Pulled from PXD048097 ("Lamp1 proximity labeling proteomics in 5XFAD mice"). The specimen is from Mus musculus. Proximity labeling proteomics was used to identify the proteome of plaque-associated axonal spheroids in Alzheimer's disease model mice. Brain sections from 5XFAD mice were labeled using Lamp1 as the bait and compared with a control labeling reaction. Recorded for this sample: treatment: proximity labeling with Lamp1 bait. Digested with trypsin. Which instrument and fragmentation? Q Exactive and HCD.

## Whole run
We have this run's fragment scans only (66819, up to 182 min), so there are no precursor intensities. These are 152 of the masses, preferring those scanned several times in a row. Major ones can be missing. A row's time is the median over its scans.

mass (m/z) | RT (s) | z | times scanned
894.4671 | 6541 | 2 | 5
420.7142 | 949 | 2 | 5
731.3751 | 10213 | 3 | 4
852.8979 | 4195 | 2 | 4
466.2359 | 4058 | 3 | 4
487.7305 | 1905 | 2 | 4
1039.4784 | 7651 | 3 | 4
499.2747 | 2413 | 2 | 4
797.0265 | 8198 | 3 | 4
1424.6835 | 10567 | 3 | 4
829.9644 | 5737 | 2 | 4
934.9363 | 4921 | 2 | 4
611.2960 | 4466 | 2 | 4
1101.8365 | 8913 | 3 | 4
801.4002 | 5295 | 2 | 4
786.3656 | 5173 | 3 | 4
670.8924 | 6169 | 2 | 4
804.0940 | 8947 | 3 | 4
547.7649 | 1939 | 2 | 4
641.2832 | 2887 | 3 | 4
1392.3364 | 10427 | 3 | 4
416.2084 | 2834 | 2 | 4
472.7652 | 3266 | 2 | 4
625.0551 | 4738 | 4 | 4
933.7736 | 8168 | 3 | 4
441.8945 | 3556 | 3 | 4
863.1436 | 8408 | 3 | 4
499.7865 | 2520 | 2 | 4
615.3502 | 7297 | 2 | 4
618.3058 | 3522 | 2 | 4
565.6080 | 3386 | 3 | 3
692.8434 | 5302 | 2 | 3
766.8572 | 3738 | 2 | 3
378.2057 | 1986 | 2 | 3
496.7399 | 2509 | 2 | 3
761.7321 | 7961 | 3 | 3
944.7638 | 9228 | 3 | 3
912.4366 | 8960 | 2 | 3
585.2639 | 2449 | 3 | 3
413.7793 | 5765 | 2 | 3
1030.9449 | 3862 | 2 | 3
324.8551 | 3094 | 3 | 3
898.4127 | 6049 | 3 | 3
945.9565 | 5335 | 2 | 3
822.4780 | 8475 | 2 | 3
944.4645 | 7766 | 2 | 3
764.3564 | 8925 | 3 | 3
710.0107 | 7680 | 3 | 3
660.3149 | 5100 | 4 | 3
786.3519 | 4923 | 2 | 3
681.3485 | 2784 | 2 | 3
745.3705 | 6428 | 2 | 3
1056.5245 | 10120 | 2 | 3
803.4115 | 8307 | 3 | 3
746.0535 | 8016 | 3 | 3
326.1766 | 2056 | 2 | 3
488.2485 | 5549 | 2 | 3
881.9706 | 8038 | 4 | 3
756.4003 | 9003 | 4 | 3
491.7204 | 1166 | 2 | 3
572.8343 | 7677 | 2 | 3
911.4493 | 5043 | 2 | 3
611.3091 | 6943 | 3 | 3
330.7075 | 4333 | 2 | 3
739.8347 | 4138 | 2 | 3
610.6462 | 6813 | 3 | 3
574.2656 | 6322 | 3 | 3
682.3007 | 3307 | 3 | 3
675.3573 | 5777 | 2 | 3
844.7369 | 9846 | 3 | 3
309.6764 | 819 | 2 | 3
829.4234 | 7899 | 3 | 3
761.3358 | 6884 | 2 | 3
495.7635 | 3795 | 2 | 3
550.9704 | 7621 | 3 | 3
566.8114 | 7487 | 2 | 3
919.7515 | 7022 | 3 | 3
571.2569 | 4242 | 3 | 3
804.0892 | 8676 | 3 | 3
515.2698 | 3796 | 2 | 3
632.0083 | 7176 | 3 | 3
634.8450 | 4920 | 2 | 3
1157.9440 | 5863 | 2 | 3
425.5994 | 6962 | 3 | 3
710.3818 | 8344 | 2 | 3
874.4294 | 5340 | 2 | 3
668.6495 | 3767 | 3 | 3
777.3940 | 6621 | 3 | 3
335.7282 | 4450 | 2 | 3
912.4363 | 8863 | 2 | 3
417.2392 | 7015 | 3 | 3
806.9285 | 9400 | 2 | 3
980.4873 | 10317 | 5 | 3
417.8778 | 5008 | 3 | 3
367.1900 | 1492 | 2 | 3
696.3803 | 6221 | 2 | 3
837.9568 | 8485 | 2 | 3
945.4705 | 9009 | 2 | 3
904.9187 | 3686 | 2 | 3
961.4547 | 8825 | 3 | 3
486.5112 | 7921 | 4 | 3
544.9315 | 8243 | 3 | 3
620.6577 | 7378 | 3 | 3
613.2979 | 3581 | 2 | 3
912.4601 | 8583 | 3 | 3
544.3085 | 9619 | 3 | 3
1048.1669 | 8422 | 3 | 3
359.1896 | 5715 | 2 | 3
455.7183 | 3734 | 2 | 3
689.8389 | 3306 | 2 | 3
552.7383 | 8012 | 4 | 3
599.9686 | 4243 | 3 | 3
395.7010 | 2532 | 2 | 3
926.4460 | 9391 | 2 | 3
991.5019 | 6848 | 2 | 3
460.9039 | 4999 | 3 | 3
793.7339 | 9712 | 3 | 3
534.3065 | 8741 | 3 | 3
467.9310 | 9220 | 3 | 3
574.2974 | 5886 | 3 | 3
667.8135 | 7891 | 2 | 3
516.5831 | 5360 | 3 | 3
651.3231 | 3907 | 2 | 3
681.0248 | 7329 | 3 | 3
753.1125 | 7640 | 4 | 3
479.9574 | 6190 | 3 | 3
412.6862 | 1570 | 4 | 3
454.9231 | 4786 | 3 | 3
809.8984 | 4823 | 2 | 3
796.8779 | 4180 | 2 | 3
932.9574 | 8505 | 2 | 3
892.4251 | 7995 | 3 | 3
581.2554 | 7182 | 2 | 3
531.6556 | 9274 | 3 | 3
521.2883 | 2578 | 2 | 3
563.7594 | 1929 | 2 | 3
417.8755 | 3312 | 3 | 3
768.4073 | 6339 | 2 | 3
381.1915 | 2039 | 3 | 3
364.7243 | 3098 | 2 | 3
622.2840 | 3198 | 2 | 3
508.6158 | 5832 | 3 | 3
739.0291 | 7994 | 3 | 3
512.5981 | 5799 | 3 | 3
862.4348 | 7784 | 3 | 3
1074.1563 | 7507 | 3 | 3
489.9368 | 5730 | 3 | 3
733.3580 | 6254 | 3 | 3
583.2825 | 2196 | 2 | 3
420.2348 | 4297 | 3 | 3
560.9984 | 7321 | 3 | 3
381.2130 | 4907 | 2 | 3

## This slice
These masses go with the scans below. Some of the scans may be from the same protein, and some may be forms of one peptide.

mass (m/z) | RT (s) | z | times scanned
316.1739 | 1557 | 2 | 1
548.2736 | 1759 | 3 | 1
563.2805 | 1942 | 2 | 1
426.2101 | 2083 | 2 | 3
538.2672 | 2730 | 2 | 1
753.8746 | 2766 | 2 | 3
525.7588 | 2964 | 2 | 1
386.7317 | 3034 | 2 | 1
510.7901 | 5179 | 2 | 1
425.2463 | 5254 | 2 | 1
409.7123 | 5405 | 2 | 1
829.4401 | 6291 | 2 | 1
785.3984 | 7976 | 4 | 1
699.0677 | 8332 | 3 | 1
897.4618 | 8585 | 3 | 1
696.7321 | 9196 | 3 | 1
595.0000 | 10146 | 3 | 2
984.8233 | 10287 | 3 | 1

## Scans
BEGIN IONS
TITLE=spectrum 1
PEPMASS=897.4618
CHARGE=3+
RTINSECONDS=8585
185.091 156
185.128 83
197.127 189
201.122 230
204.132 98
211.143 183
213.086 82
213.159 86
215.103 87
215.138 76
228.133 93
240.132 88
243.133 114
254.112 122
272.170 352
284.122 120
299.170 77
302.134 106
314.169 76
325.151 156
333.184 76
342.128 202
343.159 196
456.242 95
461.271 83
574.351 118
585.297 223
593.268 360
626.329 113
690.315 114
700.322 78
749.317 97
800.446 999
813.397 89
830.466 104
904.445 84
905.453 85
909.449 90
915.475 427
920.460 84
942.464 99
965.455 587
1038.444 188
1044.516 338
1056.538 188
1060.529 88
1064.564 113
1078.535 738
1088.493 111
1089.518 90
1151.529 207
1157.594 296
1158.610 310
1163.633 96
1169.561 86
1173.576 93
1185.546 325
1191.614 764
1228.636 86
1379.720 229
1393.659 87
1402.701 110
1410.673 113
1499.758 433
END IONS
Proposed sequence: KYDLESASAILPSSALEDPELGSLGK
Confidence: probable
From: Rab11 family-interacting protein 5 (Rab11fip5, Q8R361)
Fragment annotation: 204.132 [y2], 461.271 [y5], 574.351 [y6], 800.446 [y8], 915.475 [y9], 1044.516 [y10], 1157.594 [y11], 1228.636 [y12], 1402.701 [y14], 1499.758 [y15], 965.455 [b9], 1078.535 [b10], 1191.614 [b11], 1060.529 [b10-18], 185.091 [internal PS], 185.128 [internal AI], 201.122 [internal SL], 211.143 [internal LP], 213.086 [internal DP], 215.138 [internal LE-28], 243.133 [internal LE], 314.169 [internal ALE], 342.128 [internal EDP], 343.159 [internal PSSA], 456.242 [internal PSSAL]

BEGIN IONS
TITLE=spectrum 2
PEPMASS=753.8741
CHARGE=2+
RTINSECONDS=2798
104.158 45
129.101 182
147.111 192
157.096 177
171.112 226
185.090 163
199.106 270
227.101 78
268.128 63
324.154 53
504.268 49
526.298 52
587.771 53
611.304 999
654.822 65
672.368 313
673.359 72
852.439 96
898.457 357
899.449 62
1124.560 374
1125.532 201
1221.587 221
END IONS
Proposed sequence: TPSPPEPEPAGTAQK
Confidence: secure
From: Breast carcinoma-amplified sequence 1 homolog (Bcas1, Q80YN3)
Fragment annotation: 147.111 [y1], 504.268 [y5], 672.368 [y7], 898.457 [y9], 1124.560 [y11], 1221.587 [y12], 611.304 [y12^2+], 654.822 [y13^2+], 199.106 [b2], 129.101 [y1-18], 268.128 [b3-18], 171.112 [a2], 157.096 [internal PS-28], 185.090 [internal PS], 227.101 [internal PE], 324.154 [internal PPE]

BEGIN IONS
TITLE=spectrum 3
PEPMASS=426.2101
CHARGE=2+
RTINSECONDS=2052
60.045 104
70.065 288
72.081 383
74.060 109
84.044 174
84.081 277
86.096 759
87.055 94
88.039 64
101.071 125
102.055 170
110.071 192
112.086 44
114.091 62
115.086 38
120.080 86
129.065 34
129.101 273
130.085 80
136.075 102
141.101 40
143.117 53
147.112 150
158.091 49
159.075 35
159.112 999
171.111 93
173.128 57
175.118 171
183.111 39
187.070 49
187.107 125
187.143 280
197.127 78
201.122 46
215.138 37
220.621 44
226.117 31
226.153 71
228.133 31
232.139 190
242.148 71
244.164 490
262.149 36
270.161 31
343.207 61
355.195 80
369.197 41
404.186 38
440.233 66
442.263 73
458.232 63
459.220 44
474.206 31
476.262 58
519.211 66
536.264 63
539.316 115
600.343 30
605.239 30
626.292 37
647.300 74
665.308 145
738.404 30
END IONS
Proposed sequence: SLDYEPK
Confidence: probable
From: Zinc finger with KRAB and SCAN domains 5 (Zkscan5, F6SSC9)
Fragment annotation: 147.112 [y1], 244.164 [y2], 536.264 [y4], 201.122 [b2], 129.101 [y1-18], 130.085 [y1-17], 226.153 [y2-18], 355.195 [y3-18], 183.111 [b2-18], 60.045 [a1], 173.128 [a2], 70.065 [P immonium], 84.044 [E-18 immonium], 84.081 [K-17 immonium], 86.096 [L/I immonium], 88.039 [D immonium], 102.055 [E immonium], 136.075 [Y immonium]

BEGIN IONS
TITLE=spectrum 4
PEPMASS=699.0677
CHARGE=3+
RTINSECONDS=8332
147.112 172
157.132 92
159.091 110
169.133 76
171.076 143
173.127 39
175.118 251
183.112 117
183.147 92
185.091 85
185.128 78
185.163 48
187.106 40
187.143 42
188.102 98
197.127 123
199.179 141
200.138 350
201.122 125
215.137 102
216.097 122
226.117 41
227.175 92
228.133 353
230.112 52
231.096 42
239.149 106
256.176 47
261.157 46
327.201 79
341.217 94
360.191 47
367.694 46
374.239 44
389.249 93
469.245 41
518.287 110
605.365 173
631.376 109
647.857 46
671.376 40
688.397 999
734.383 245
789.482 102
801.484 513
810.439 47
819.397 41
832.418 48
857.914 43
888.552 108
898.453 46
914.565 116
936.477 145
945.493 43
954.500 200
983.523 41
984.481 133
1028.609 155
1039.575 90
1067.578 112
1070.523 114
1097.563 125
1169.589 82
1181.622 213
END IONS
Proposed sequence: VRPLNTEGSLNLLGLETIR
Confidence: secure
From: Serine/threonine-protein kinase MRCK alpha (Cdc42bpa, Q3UU96)
Fragment annotation: 175.118 [y1], 389.249 [y3], 518.287 [y4], 631.376 [y5], 688.397 [y6], 801.484 [y7], 914.565 [y8], 1028.609 [y9], 256.176 [b2], 810.439 [b7], 954.500 [b9], 1067.578 [b10], 1181.622 [b11], 647.857 [b12^2+], 671.376 [y6-17], 239.149 [b2-17], 173.127 [internal SL-28], 183.112 [internal SL-18], 187.143 [internal TI-28], 188.102 [internal NT-28], 197.127 [internal TI-18], 199.179 [internal LL-28], 200.138 [internal LN-28], 201.122 [internal SL], 215.137 [internal TI], 216.097 [internal NT], 227.175 [internal LL], 228.133 [internal LN], 231.096 [internal TE], 341.217 [internal LNL]

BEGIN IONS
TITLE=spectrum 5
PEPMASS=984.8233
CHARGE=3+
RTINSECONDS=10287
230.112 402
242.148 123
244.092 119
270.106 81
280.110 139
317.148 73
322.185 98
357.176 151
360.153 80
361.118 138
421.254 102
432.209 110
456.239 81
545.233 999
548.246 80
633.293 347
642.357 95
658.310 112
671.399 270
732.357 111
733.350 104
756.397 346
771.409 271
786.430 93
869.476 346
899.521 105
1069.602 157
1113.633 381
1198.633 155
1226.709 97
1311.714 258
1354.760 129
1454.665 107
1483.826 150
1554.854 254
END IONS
Proposed sequence: AEC[Carbamidomethyl]FETLSAM[Oxidation]ELAEQITLLDHIVFR
Confidence: probable
From: Ras-specific guanine nucleotide-releasing factor 2 (Rasgrf2, P70392)
Fragment annotation: 322.185 [y2], 421.254 [y3], 671.399 [y5], 786.430 [y6], 899.521 [y7], 1113.633 [y9], 1226.709 [y10], 1354.760 [y11], 1483.826 [y12], 1554.854 [y13], 361.118 [b3]

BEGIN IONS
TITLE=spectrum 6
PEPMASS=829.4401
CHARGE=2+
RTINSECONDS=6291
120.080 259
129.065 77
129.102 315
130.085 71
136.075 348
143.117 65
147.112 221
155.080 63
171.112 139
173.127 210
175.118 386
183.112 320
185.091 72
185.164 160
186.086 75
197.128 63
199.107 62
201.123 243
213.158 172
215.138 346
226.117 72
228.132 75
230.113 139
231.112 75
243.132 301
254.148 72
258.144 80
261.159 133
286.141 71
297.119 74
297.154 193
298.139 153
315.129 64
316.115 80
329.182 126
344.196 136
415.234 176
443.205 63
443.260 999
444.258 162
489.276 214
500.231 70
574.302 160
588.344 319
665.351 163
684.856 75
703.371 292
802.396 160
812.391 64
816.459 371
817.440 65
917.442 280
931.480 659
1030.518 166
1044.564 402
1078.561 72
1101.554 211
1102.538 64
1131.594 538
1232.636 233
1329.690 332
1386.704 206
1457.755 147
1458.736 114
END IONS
Proposed sequence: VTAGPTSLDLDVSVQR
Confidence: secure
From: Serine/threonine-protein kinase MRCK alpha (Cdc42bpa, Q3UU96)
Fragment annotation: 175.118 [y1], 489.276 [y4], 588.344 [y5], 703.371 [y6], 816.459 [y7], 931.480 [y8], 1044.564 [y9], 1131.594 [y10], 1232.636 [y11], 1329.690 [y12], 665.351 [y12^2+], 1457.755 [y14], 201.123 [b2], 329.182 [b4], 684.856 [y13-18^2+], 183.112 [b2-18], 254.148 [b3-18], 173.127 [a2], 129.065 [internal AG], 155.080 [internal GP], 171.112 [internal PT-28], 199.107 [internal PT], 226.117 [internal AGP], 228.132 [internal VQ], 230.113 [internal TAG], 286.141 [internal PTS]

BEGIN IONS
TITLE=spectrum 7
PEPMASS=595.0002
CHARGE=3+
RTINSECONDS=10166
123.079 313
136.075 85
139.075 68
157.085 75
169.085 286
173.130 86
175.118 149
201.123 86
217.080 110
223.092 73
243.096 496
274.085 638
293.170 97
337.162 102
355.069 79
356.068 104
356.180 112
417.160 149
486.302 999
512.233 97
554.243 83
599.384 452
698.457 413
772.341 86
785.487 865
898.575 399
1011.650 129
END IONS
Proposed sequence: [Acetyl]-AELSEEALLSVLPTIR
Confidence: secure
From: Ubiquitin carboxyl-terminal hydrolase 5 (Usp5, P56399)
Fragment annotation: 175.118 [y1], 486.302 [y4], 599.384 [y5], 698.457 [y6], 785.487 [y7], 898.575 [y8], 1011.650 [y9], 243.096 [b2], 356.180 [b3], 772.341 [b7], 554.243 [b5-18], 173.130 [internal LS-28], 201.123 [internal LS], 217.080 [internal SE], 417.160 [internal SEEA]

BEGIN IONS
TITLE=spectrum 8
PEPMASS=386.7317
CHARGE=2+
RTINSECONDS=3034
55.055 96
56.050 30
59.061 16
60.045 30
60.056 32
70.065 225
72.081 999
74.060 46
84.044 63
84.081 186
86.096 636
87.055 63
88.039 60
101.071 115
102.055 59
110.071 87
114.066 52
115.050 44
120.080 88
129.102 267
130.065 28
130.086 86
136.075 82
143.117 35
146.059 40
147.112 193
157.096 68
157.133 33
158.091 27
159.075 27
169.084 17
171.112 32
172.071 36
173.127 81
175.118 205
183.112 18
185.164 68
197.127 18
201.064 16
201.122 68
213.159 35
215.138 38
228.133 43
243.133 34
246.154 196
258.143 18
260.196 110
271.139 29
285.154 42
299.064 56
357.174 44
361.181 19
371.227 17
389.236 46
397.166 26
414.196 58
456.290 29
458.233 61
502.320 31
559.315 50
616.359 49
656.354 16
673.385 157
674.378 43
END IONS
Proposed sequence: VGNIEIK
Confidence: secure
From: Actin-related protein 2 (Actr2, P61161)
Fragment annotation: 147.112 [y1], 260.196 [y2], 389.236 [y3], 502.320 [y4], 616.359 [y5], 673.385 [y6], 157.096 [b2], 271.139 [b3], 130.086 [y1-17], 371.227 [y3-18], 656.354 [y6-17], 129.102 [a2], 172.071 [internal GN], 215.138 [internal IE-28], 228.133 [internal NI], 243.133 [internal IE], 285.154 [internal GNI], 357.174 [internal NIE], 414.196 [internal GNIE], 72.081 [V immonium], 84.044 [E-18 immonium], 84.081 [K-17 immonium], 86.096 [L/I immonium], 87.055 [N immonium], 102.055 [E immonium]

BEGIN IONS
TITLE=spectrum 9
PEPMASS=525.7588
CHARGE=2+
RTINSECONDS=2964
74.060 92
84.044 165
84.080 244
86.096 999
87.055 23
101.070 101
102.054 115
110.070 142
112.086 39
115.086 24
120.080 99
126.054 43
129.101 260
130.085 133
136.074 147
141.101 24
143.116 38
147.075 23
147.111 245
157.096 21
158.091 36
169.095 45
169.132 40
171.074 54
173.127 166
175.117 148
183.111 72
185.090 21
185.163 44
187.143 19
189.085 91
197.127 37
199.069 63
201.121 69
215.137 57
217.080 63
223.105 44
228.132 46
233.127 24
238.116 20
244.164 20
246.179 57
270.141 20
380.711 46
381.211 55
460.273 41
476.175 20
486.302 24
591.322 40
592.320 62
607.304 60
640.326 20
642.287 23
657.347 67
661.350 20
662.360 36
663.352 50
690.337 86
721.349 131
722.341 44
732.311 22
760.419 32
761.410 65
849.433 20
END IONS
Proposed sequence: ESLNM[Oxidation]DVVK
Confidence: secure
From: Kinesin light chain 1 (Klc1, O88447)
Fragment annotation: 147.111 [y1], 246.179 [y2], 460.273 [y4], 607.304 [y5], 721.349 [y6], 217.080 [b2], 129.101 [y1-18], 130.085 [y1-17], 657.347 [y6-64], 199.069 [b2-18], 102.054 [a1], 189.085 [a2], 476.175 [internal NM[Oxidation]DV], 84.044 [E-18 immonium], 84.080 [K-17 immonium], 86.096 [L/I immonium], 87.055 [N immonium]

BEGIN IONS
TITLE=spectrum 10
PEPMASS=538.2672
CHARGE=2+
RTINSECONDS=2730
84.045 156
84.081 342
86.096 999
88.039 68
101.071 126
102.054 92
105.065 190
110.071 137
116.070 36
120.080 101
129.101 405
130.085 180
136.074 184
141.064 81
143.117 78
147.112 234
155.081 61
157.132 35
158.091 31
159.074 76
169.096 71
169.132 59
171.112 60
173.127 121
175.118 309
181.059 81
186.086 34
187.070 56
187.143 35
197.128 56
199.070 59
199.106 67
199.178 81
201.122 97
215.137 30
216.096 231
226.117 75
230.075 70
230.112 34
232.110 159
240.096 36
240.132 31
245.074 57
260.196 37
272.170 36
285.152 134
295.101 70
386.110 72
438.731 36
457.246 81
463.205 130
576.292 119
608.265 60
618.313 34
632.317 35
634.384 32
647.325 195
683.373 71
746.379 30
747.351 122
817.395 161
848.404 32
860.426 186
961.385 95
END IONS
Proposed sequence: SQLDEENLK
Confidence: secure
From: Serine/threonine-protein kinase SIK3 (Sik3, Q6P4S6)
Fragment annotation: 147.112 [y1], 260.196 [y2], 632.317 [y5], 747.351 [y6], 860.426 [y7], 216.096 [b2], 129.101 [y1-18], 130.085 [y1-17], 199.070 [b2-17], 84.045 [E-18 immonium], 84.081 [K-17 immonium], 86.096 [L/I immonium], 88.039 [D immonium], 101.071 [Q immonium], 102.054 [E immonium]

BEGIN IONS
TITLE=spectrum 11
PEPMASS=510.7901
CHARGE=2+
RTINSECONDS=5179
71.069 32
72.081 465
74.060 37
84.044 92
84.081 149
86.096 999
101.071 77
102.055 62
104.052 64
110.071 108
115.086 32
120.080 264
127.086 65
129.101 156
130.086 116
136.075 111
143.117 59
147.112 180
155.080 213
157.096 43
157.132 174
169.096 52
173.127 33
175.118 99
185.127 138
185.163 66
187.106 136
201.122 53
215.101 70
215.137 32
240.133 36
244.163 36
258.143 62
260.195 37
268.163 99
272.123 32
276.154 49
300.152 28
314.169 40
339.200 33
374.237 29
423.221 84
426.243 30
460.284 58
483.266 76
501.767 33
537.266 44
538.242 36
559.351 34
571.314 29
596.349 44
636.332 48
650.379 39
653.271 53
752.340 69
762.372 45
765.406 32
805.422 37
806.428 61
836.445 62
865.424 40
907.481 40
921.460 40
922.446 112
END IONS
Proposed sequence: LAADLYNIK
Confidence: secure
From: Arf-GAP with SH3 domain, ANK repeat and PH domain-containing protein 1 (Asap1, Q9QWY8)
Fragment annotation: 147.112 [y1], 260.195 [y2], 374.237 [y3], 650.379 [y5], 765.406 [y6], 836.445 [y7], 907.481 [y8], 185.127 [b2], 129.101 [y1-18], 130.086 [y1-17], 157.132 [a2], 300.152 [internal ADL], 84.081 [K-17 immonium], 86.096 [L/I immonium], 136.075 [Y immonium]

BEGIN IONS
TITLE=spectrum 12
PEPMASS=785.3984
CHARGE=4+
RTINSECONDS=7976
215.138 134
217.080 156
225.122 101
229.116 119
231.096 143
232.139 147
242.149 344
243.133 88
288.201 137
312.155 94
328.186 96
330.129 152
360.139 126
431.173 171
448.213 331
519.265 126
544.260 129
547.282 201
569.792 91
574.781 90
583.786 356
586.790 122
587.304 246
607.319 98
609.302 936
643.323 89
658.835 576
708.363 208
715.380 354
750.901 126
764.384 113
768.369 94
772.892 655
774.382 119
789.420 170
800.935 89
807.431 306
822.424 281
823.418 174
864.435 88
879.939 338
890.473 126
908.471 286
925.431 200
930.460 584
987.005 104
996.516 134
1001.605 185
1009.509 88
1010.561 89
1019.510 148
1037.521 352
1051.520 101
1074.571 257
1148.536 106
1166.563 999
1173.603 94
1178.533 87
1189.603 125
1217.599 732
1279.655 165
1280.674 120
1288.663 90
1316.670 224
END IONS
Proposed sequence: no peptide assigned

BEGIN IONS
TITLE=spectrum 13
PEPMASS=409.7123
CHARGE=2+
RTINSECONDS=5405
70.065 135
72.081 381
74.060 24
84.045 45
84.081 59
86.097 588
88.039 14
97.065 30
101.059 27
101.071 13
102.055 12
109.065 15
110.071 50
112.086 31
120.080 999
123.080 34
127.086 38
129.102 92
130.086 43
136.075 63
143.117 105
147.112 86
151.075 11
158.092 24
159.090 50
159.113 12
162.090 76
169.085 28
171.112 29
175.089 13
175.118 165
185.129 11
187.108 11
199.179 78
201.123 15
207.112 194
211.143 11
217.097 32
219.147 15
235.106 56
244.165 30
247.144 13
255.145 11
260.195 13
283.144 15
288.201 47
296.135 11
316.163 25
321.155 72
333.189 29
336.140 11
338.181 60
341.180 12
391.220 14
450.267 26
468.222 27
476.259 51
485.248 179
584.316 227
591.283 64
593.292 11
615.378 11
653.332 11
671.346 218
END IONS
Proposed sequence: no reliable match

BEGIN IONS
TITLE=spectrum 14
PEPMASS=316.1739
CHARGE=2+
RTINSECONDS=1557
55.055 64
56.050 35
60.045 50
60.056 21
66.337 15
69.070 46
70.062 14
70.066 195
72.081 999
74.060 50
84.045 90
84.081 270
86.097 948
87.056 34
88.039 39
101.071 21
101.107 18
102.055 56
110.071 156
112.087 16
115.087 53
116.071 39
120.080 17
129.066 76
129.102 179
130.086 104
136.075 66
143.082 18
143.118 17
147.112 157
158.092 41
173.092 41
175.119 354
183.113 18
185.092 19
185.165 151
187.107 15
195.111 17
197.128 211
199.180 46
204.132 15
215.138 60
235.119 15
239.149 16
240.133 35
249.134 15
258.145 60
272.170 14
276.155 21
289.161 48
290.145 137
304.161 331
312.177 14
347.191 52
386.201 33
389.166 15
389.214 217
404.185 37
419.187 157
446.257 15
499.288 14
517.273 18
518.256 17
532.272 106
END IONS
Proposed sequence: VPSSGGK
Confidence: probable
From: Olfactory receptor (Or7e169, Q8VFF7)
Fragment annotation: 147.112 [y1], 204.132 [y2], 532.272 [y6], 197.128 [b2], 129.102 [y1-18], 130.086 [y1-17], 187.107 [y2-17], 60.045 [S immonium], 70.066 [P immonium], 72.081 [V immonium], 84.081 [K-17 immonium], 101.107 [K immonium]

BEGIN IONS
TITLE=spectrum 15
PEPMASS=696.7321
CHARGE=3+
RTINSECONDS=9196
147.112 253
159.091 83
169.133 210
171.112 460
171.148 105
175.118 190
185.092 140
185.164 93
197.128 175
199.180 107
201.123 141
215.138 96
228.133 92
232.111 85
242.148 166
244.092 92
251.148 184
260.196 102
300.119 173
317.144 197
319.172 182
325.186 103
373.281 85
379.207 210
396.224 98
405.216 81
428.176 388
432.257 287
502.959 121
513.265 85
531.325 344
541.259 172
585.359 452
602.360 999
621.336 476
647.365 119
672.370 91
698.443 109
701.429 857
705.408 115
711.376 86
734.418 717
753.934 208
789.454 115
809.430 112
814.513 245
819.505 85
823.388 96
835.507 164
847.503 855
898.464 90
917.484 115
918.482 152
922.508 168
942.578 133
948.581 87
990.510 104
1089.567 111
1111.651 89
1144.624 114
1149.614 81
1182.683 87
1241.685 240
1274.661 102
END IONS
Proposed sequence: IHQIELIPSDQLVAVISGR
Confidence: secure
From: Serine/threonine-protein kinase MRCK alpha (Cdc42bpa, Q3UU96)
Fragment annotation: 175.118 [y1], 319.172 [y3], 432.257 [y4], 531.325 [y5], 602.360 [y6], 701.429 [y7], 814.513 [y8], 942.578 [y9], 1144.624 [y11], 1241.685 [y12], 251.148 [b2], 379.207 [b3], 621.336 [b5], 734.418 [b6], 847.503 [b7], 1274.661 [b11], 819.505 [a7], 171.112 [internal VA], 185.092 [internal PS], 201.123 [internal IS], 242.148 [internal QI], 244.092 [internal DQ], 300.119 [internal PSD], 428.176 [internal PSDQ], 541.259 [internal PSDQL]

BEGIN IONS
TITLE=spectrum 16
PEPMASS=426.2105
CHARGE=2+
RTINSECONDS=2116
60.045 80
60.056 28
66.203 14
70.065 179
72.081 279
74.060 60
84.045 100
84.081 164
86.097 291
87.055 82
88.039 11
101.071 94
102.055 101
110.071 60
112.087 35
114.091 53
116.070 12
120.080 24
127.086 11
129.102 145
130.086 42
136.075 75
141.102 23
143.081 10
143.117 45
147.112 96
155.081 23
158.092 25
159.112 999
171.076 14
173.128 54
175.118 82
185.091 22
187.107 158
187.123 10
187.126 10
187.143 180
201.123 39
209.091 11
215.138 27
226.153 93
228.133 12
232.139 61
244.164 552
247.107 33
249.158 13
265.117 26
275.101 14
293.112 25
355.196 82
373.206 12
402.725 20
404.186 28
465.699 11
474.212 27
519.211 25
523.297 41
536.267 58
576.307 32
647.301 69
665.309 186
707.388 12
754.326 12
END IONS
The same precursor as scan 3. The peaks in common include that scan's b2, y1, y2 and y4.
Proposed sequence: SLDYEPK
Confidence: secure
From: Zinc finger with KRAB and SCAN domains 5 (Zkscan5, F6SSC9)
Fragment annotation: 147.112 [y1], 244.164 [y2], 373.206 [y3], 536.267 [y4], 201.123 [b2], 129.102 [y1-18], 130.086 [y1-17], 226.153 [y2-18], 355.196 [y3-18], 60.045 [a1], 173.128 [a2], 70.065 [P immonium], 84.045 [E-18 immonium], 84.081 [K-17 immonium], 86.097 [L/I immonium], 88.039 [D immonium], 102.055 [E immonium], 136.075 [Y immonium]

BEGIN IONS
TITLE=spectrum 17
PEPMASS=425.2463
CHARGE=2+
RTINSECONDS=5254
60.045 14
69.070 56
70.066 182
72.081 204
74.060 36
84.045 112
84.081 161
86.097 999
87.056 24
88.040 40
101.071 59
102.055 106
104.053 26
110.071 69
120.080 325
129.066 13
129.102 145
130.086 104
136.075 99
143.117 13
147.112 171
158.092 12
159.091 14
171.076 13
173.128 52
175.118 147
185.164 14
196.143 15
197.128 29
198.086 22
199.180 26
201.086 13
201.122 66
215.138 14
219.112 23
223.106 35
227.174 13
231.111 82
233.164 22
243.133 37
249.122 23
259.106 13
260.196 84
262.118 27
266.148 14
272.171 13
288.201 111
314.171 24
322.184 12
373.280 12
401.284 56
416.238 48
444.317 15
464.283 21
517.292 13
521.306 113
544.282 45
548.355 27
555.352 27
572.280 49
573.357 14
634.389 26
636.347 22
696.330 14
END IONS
Proposed sequence: QSLGGFLK
Confidence: secure
From: Breast carcinoma-amplified sequence 1 homolog (Bcas1, Q80YN3)
Fragment annotation: 147.112 [y1], 260.196 [y2], 464.283 [y4], 521.306 [y5], 634.389 [y6], 129.102 [y1-18], 130.086 [y1-17], 198.086 [b2-18], 572.280 [b6-18], 101.071 [a1], 416.238 [prec-18^2+], 173.128 [internal SL-28], 201.122 [internal SL], 262.118 [internal GGF], 60.045 [S immonium], 84.045 [Q-17 immonium], 84.081 [K-17 immonium], 86.097 [L/I immonium], 120.080 [F immonium]

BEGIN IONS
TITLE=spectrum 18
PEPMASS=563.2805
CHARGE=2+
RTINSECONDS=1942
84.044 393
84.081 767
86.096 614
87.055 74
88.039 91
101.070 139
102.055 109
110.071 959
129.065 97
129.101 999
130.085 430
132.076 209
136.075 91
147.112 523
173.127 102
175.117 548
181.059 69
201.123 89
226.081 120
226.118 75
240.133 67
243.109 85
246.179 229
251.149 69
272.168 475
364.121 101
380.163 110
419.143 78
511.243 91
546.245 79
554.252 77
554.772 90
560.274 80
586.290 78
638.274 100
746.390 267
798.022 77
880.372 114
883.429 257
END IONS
Proposed sequence: NQHLEEEVK
Confidence: probable
From: Serine/threonine-protein kinase MRCK alpha (Cdc42bpa, Q3UU96)
Fragment annotation: 147.112 [y1], 246.179 [y2], 746.390 [y6], 883.429 [y7], 243.109 [b2], 380.163 [b3], 880.372 [b7], 129.101 [y1-18], 130.085 [y1-17], 226.081 [b2-17], 87.055 [a1], 554.772 [prec-17^2+], 251.149 [internal HL], 84.044 [E-18 immonium], 84.081 [K-17 immonium], 86.096 [L/I immonium], 101.070 [Q immonium], 102.055 [E immonium], 110.071 [H immonium]

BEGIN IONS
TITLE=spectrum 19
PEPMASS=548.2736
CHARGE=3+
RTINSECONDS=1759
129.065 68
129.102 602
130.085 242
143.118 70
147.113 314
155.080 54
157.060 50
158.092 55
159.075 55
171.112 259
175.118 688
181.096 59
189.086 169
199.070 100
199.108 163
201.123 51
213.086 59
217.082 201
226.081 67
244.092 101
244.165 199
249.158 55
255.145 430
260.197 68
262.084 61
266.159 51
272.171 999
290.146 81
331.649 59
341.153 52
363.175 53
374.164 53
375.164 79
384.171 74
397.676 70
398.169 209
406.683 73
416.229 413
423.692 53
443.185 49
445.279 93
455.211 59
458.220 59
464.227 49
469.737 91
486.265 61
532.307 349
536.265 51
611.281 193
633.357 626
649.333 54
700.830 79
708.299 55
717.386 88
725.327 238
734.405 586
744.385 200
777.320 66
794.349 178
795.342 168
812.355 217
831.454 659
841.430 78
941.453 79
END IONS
Proposed sequence: HKDTENSPTTSANLK
Confidence: secure
From: Breast carcinoma-amplified sequence 1 homolog (Bcas1, Q80YN3)
Fragment annotation: 147.113 [y1], 260.197 [y2], 445.279 [y4], 532.307 [y5], 633.357 [y6], 734.405 [y7], 831.454 [y8], 416.229 [y8^2+], 266.159 [b2], 611.281 [b5], 725.327 [b6], 812.355 [b7], 406.683 [b7^2+], 455.211 [b8^2+], 129.102 [y1-18], 130.085 [y1-17], 717.386 [y7-17], 744.385 [y14-18^2+], 363.175 [b3-18], 464.227 [b4-18], 708.299 [b6-17], 794.349 [b7-18], 795.342 [b7-17], 397.676 [b7-18^2+], 398.169 [b7-17^2+], 159.075 [internal SA], 171.112 [internal PT-28], 181.096 [internal PT-18], 189.086 [internal TS], 199.070 [internal DT-18], 199.108 [internal PT], 217.082 [internal DT], 226.081 [internal EN-18], 244.092 [internal EN]

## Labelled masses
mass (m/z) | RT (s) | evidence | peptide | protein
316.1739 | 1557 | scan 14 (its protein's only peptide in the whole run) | VPSSGGK | Or7e169 (rests on one peptide)
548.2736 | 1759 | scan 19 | HKDTENSPTTSANLK | Bcas1
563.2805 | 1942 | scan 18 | NQHLEEEVK | Cdc42bpa
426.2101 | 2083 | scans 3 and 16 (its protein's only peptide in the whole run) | SLDYEPK | Zkscan5 (rests on one peptide)
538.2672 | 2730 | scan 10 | SQLDEENLK | Sik3
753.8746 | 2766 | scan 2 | TPSPPEPEPAGTAQK | Bcas1
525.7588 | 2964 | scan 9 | ESLNM[Oxidation]DVVK | Klc1
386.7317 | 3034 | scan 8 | VGNIEIK | Actr2
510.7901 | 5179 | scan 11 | LAADLYNIK | Asap1
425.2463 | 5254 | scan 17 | QSLGGFLK | Bcas1
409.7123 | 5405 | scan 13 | not assigned | -
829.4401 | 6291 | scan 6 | VTAGPTSLDLDVSVQR | Cdc42bpa
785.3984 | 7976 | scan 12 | not assigned | -
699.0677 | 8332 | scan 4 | VRPLNTEGSLNLLGLETIR | Cdc42bpa
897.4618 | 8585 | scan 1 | KYDLESASAILPSSALEDPELGSLGK | Rab11fip5
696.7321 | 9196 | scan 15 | IHQIELIPSDQLVAVISGR | Cdc42bpa
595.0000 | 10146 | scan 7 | [Acetyl]-AELSEEALLSVLPTIR | Usp5
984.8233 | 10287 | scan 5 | AEC[Carbamidomethyl]FETLSAM[Oxidation]ELAEQITLLDHIVFR | Rasgrf2

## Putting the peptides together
- Scans 2, 17 and 19: 3 peptides of Breast carcinoma-amplified sequence 1 homolog (Bcas1, Q80YN3). These scans cover residues 354-368, 523-537 and 600-607 of its 633 residues.
- Scans 4, 6, 15 and 18: 4 peptides of Serine/threonine-protein kinase MRCK alpha (Cdc42bpa, Q3UU96). These scans cover residues 418-433, 797-805, 1255-1273 and 1476-1494 of its 1719 residues.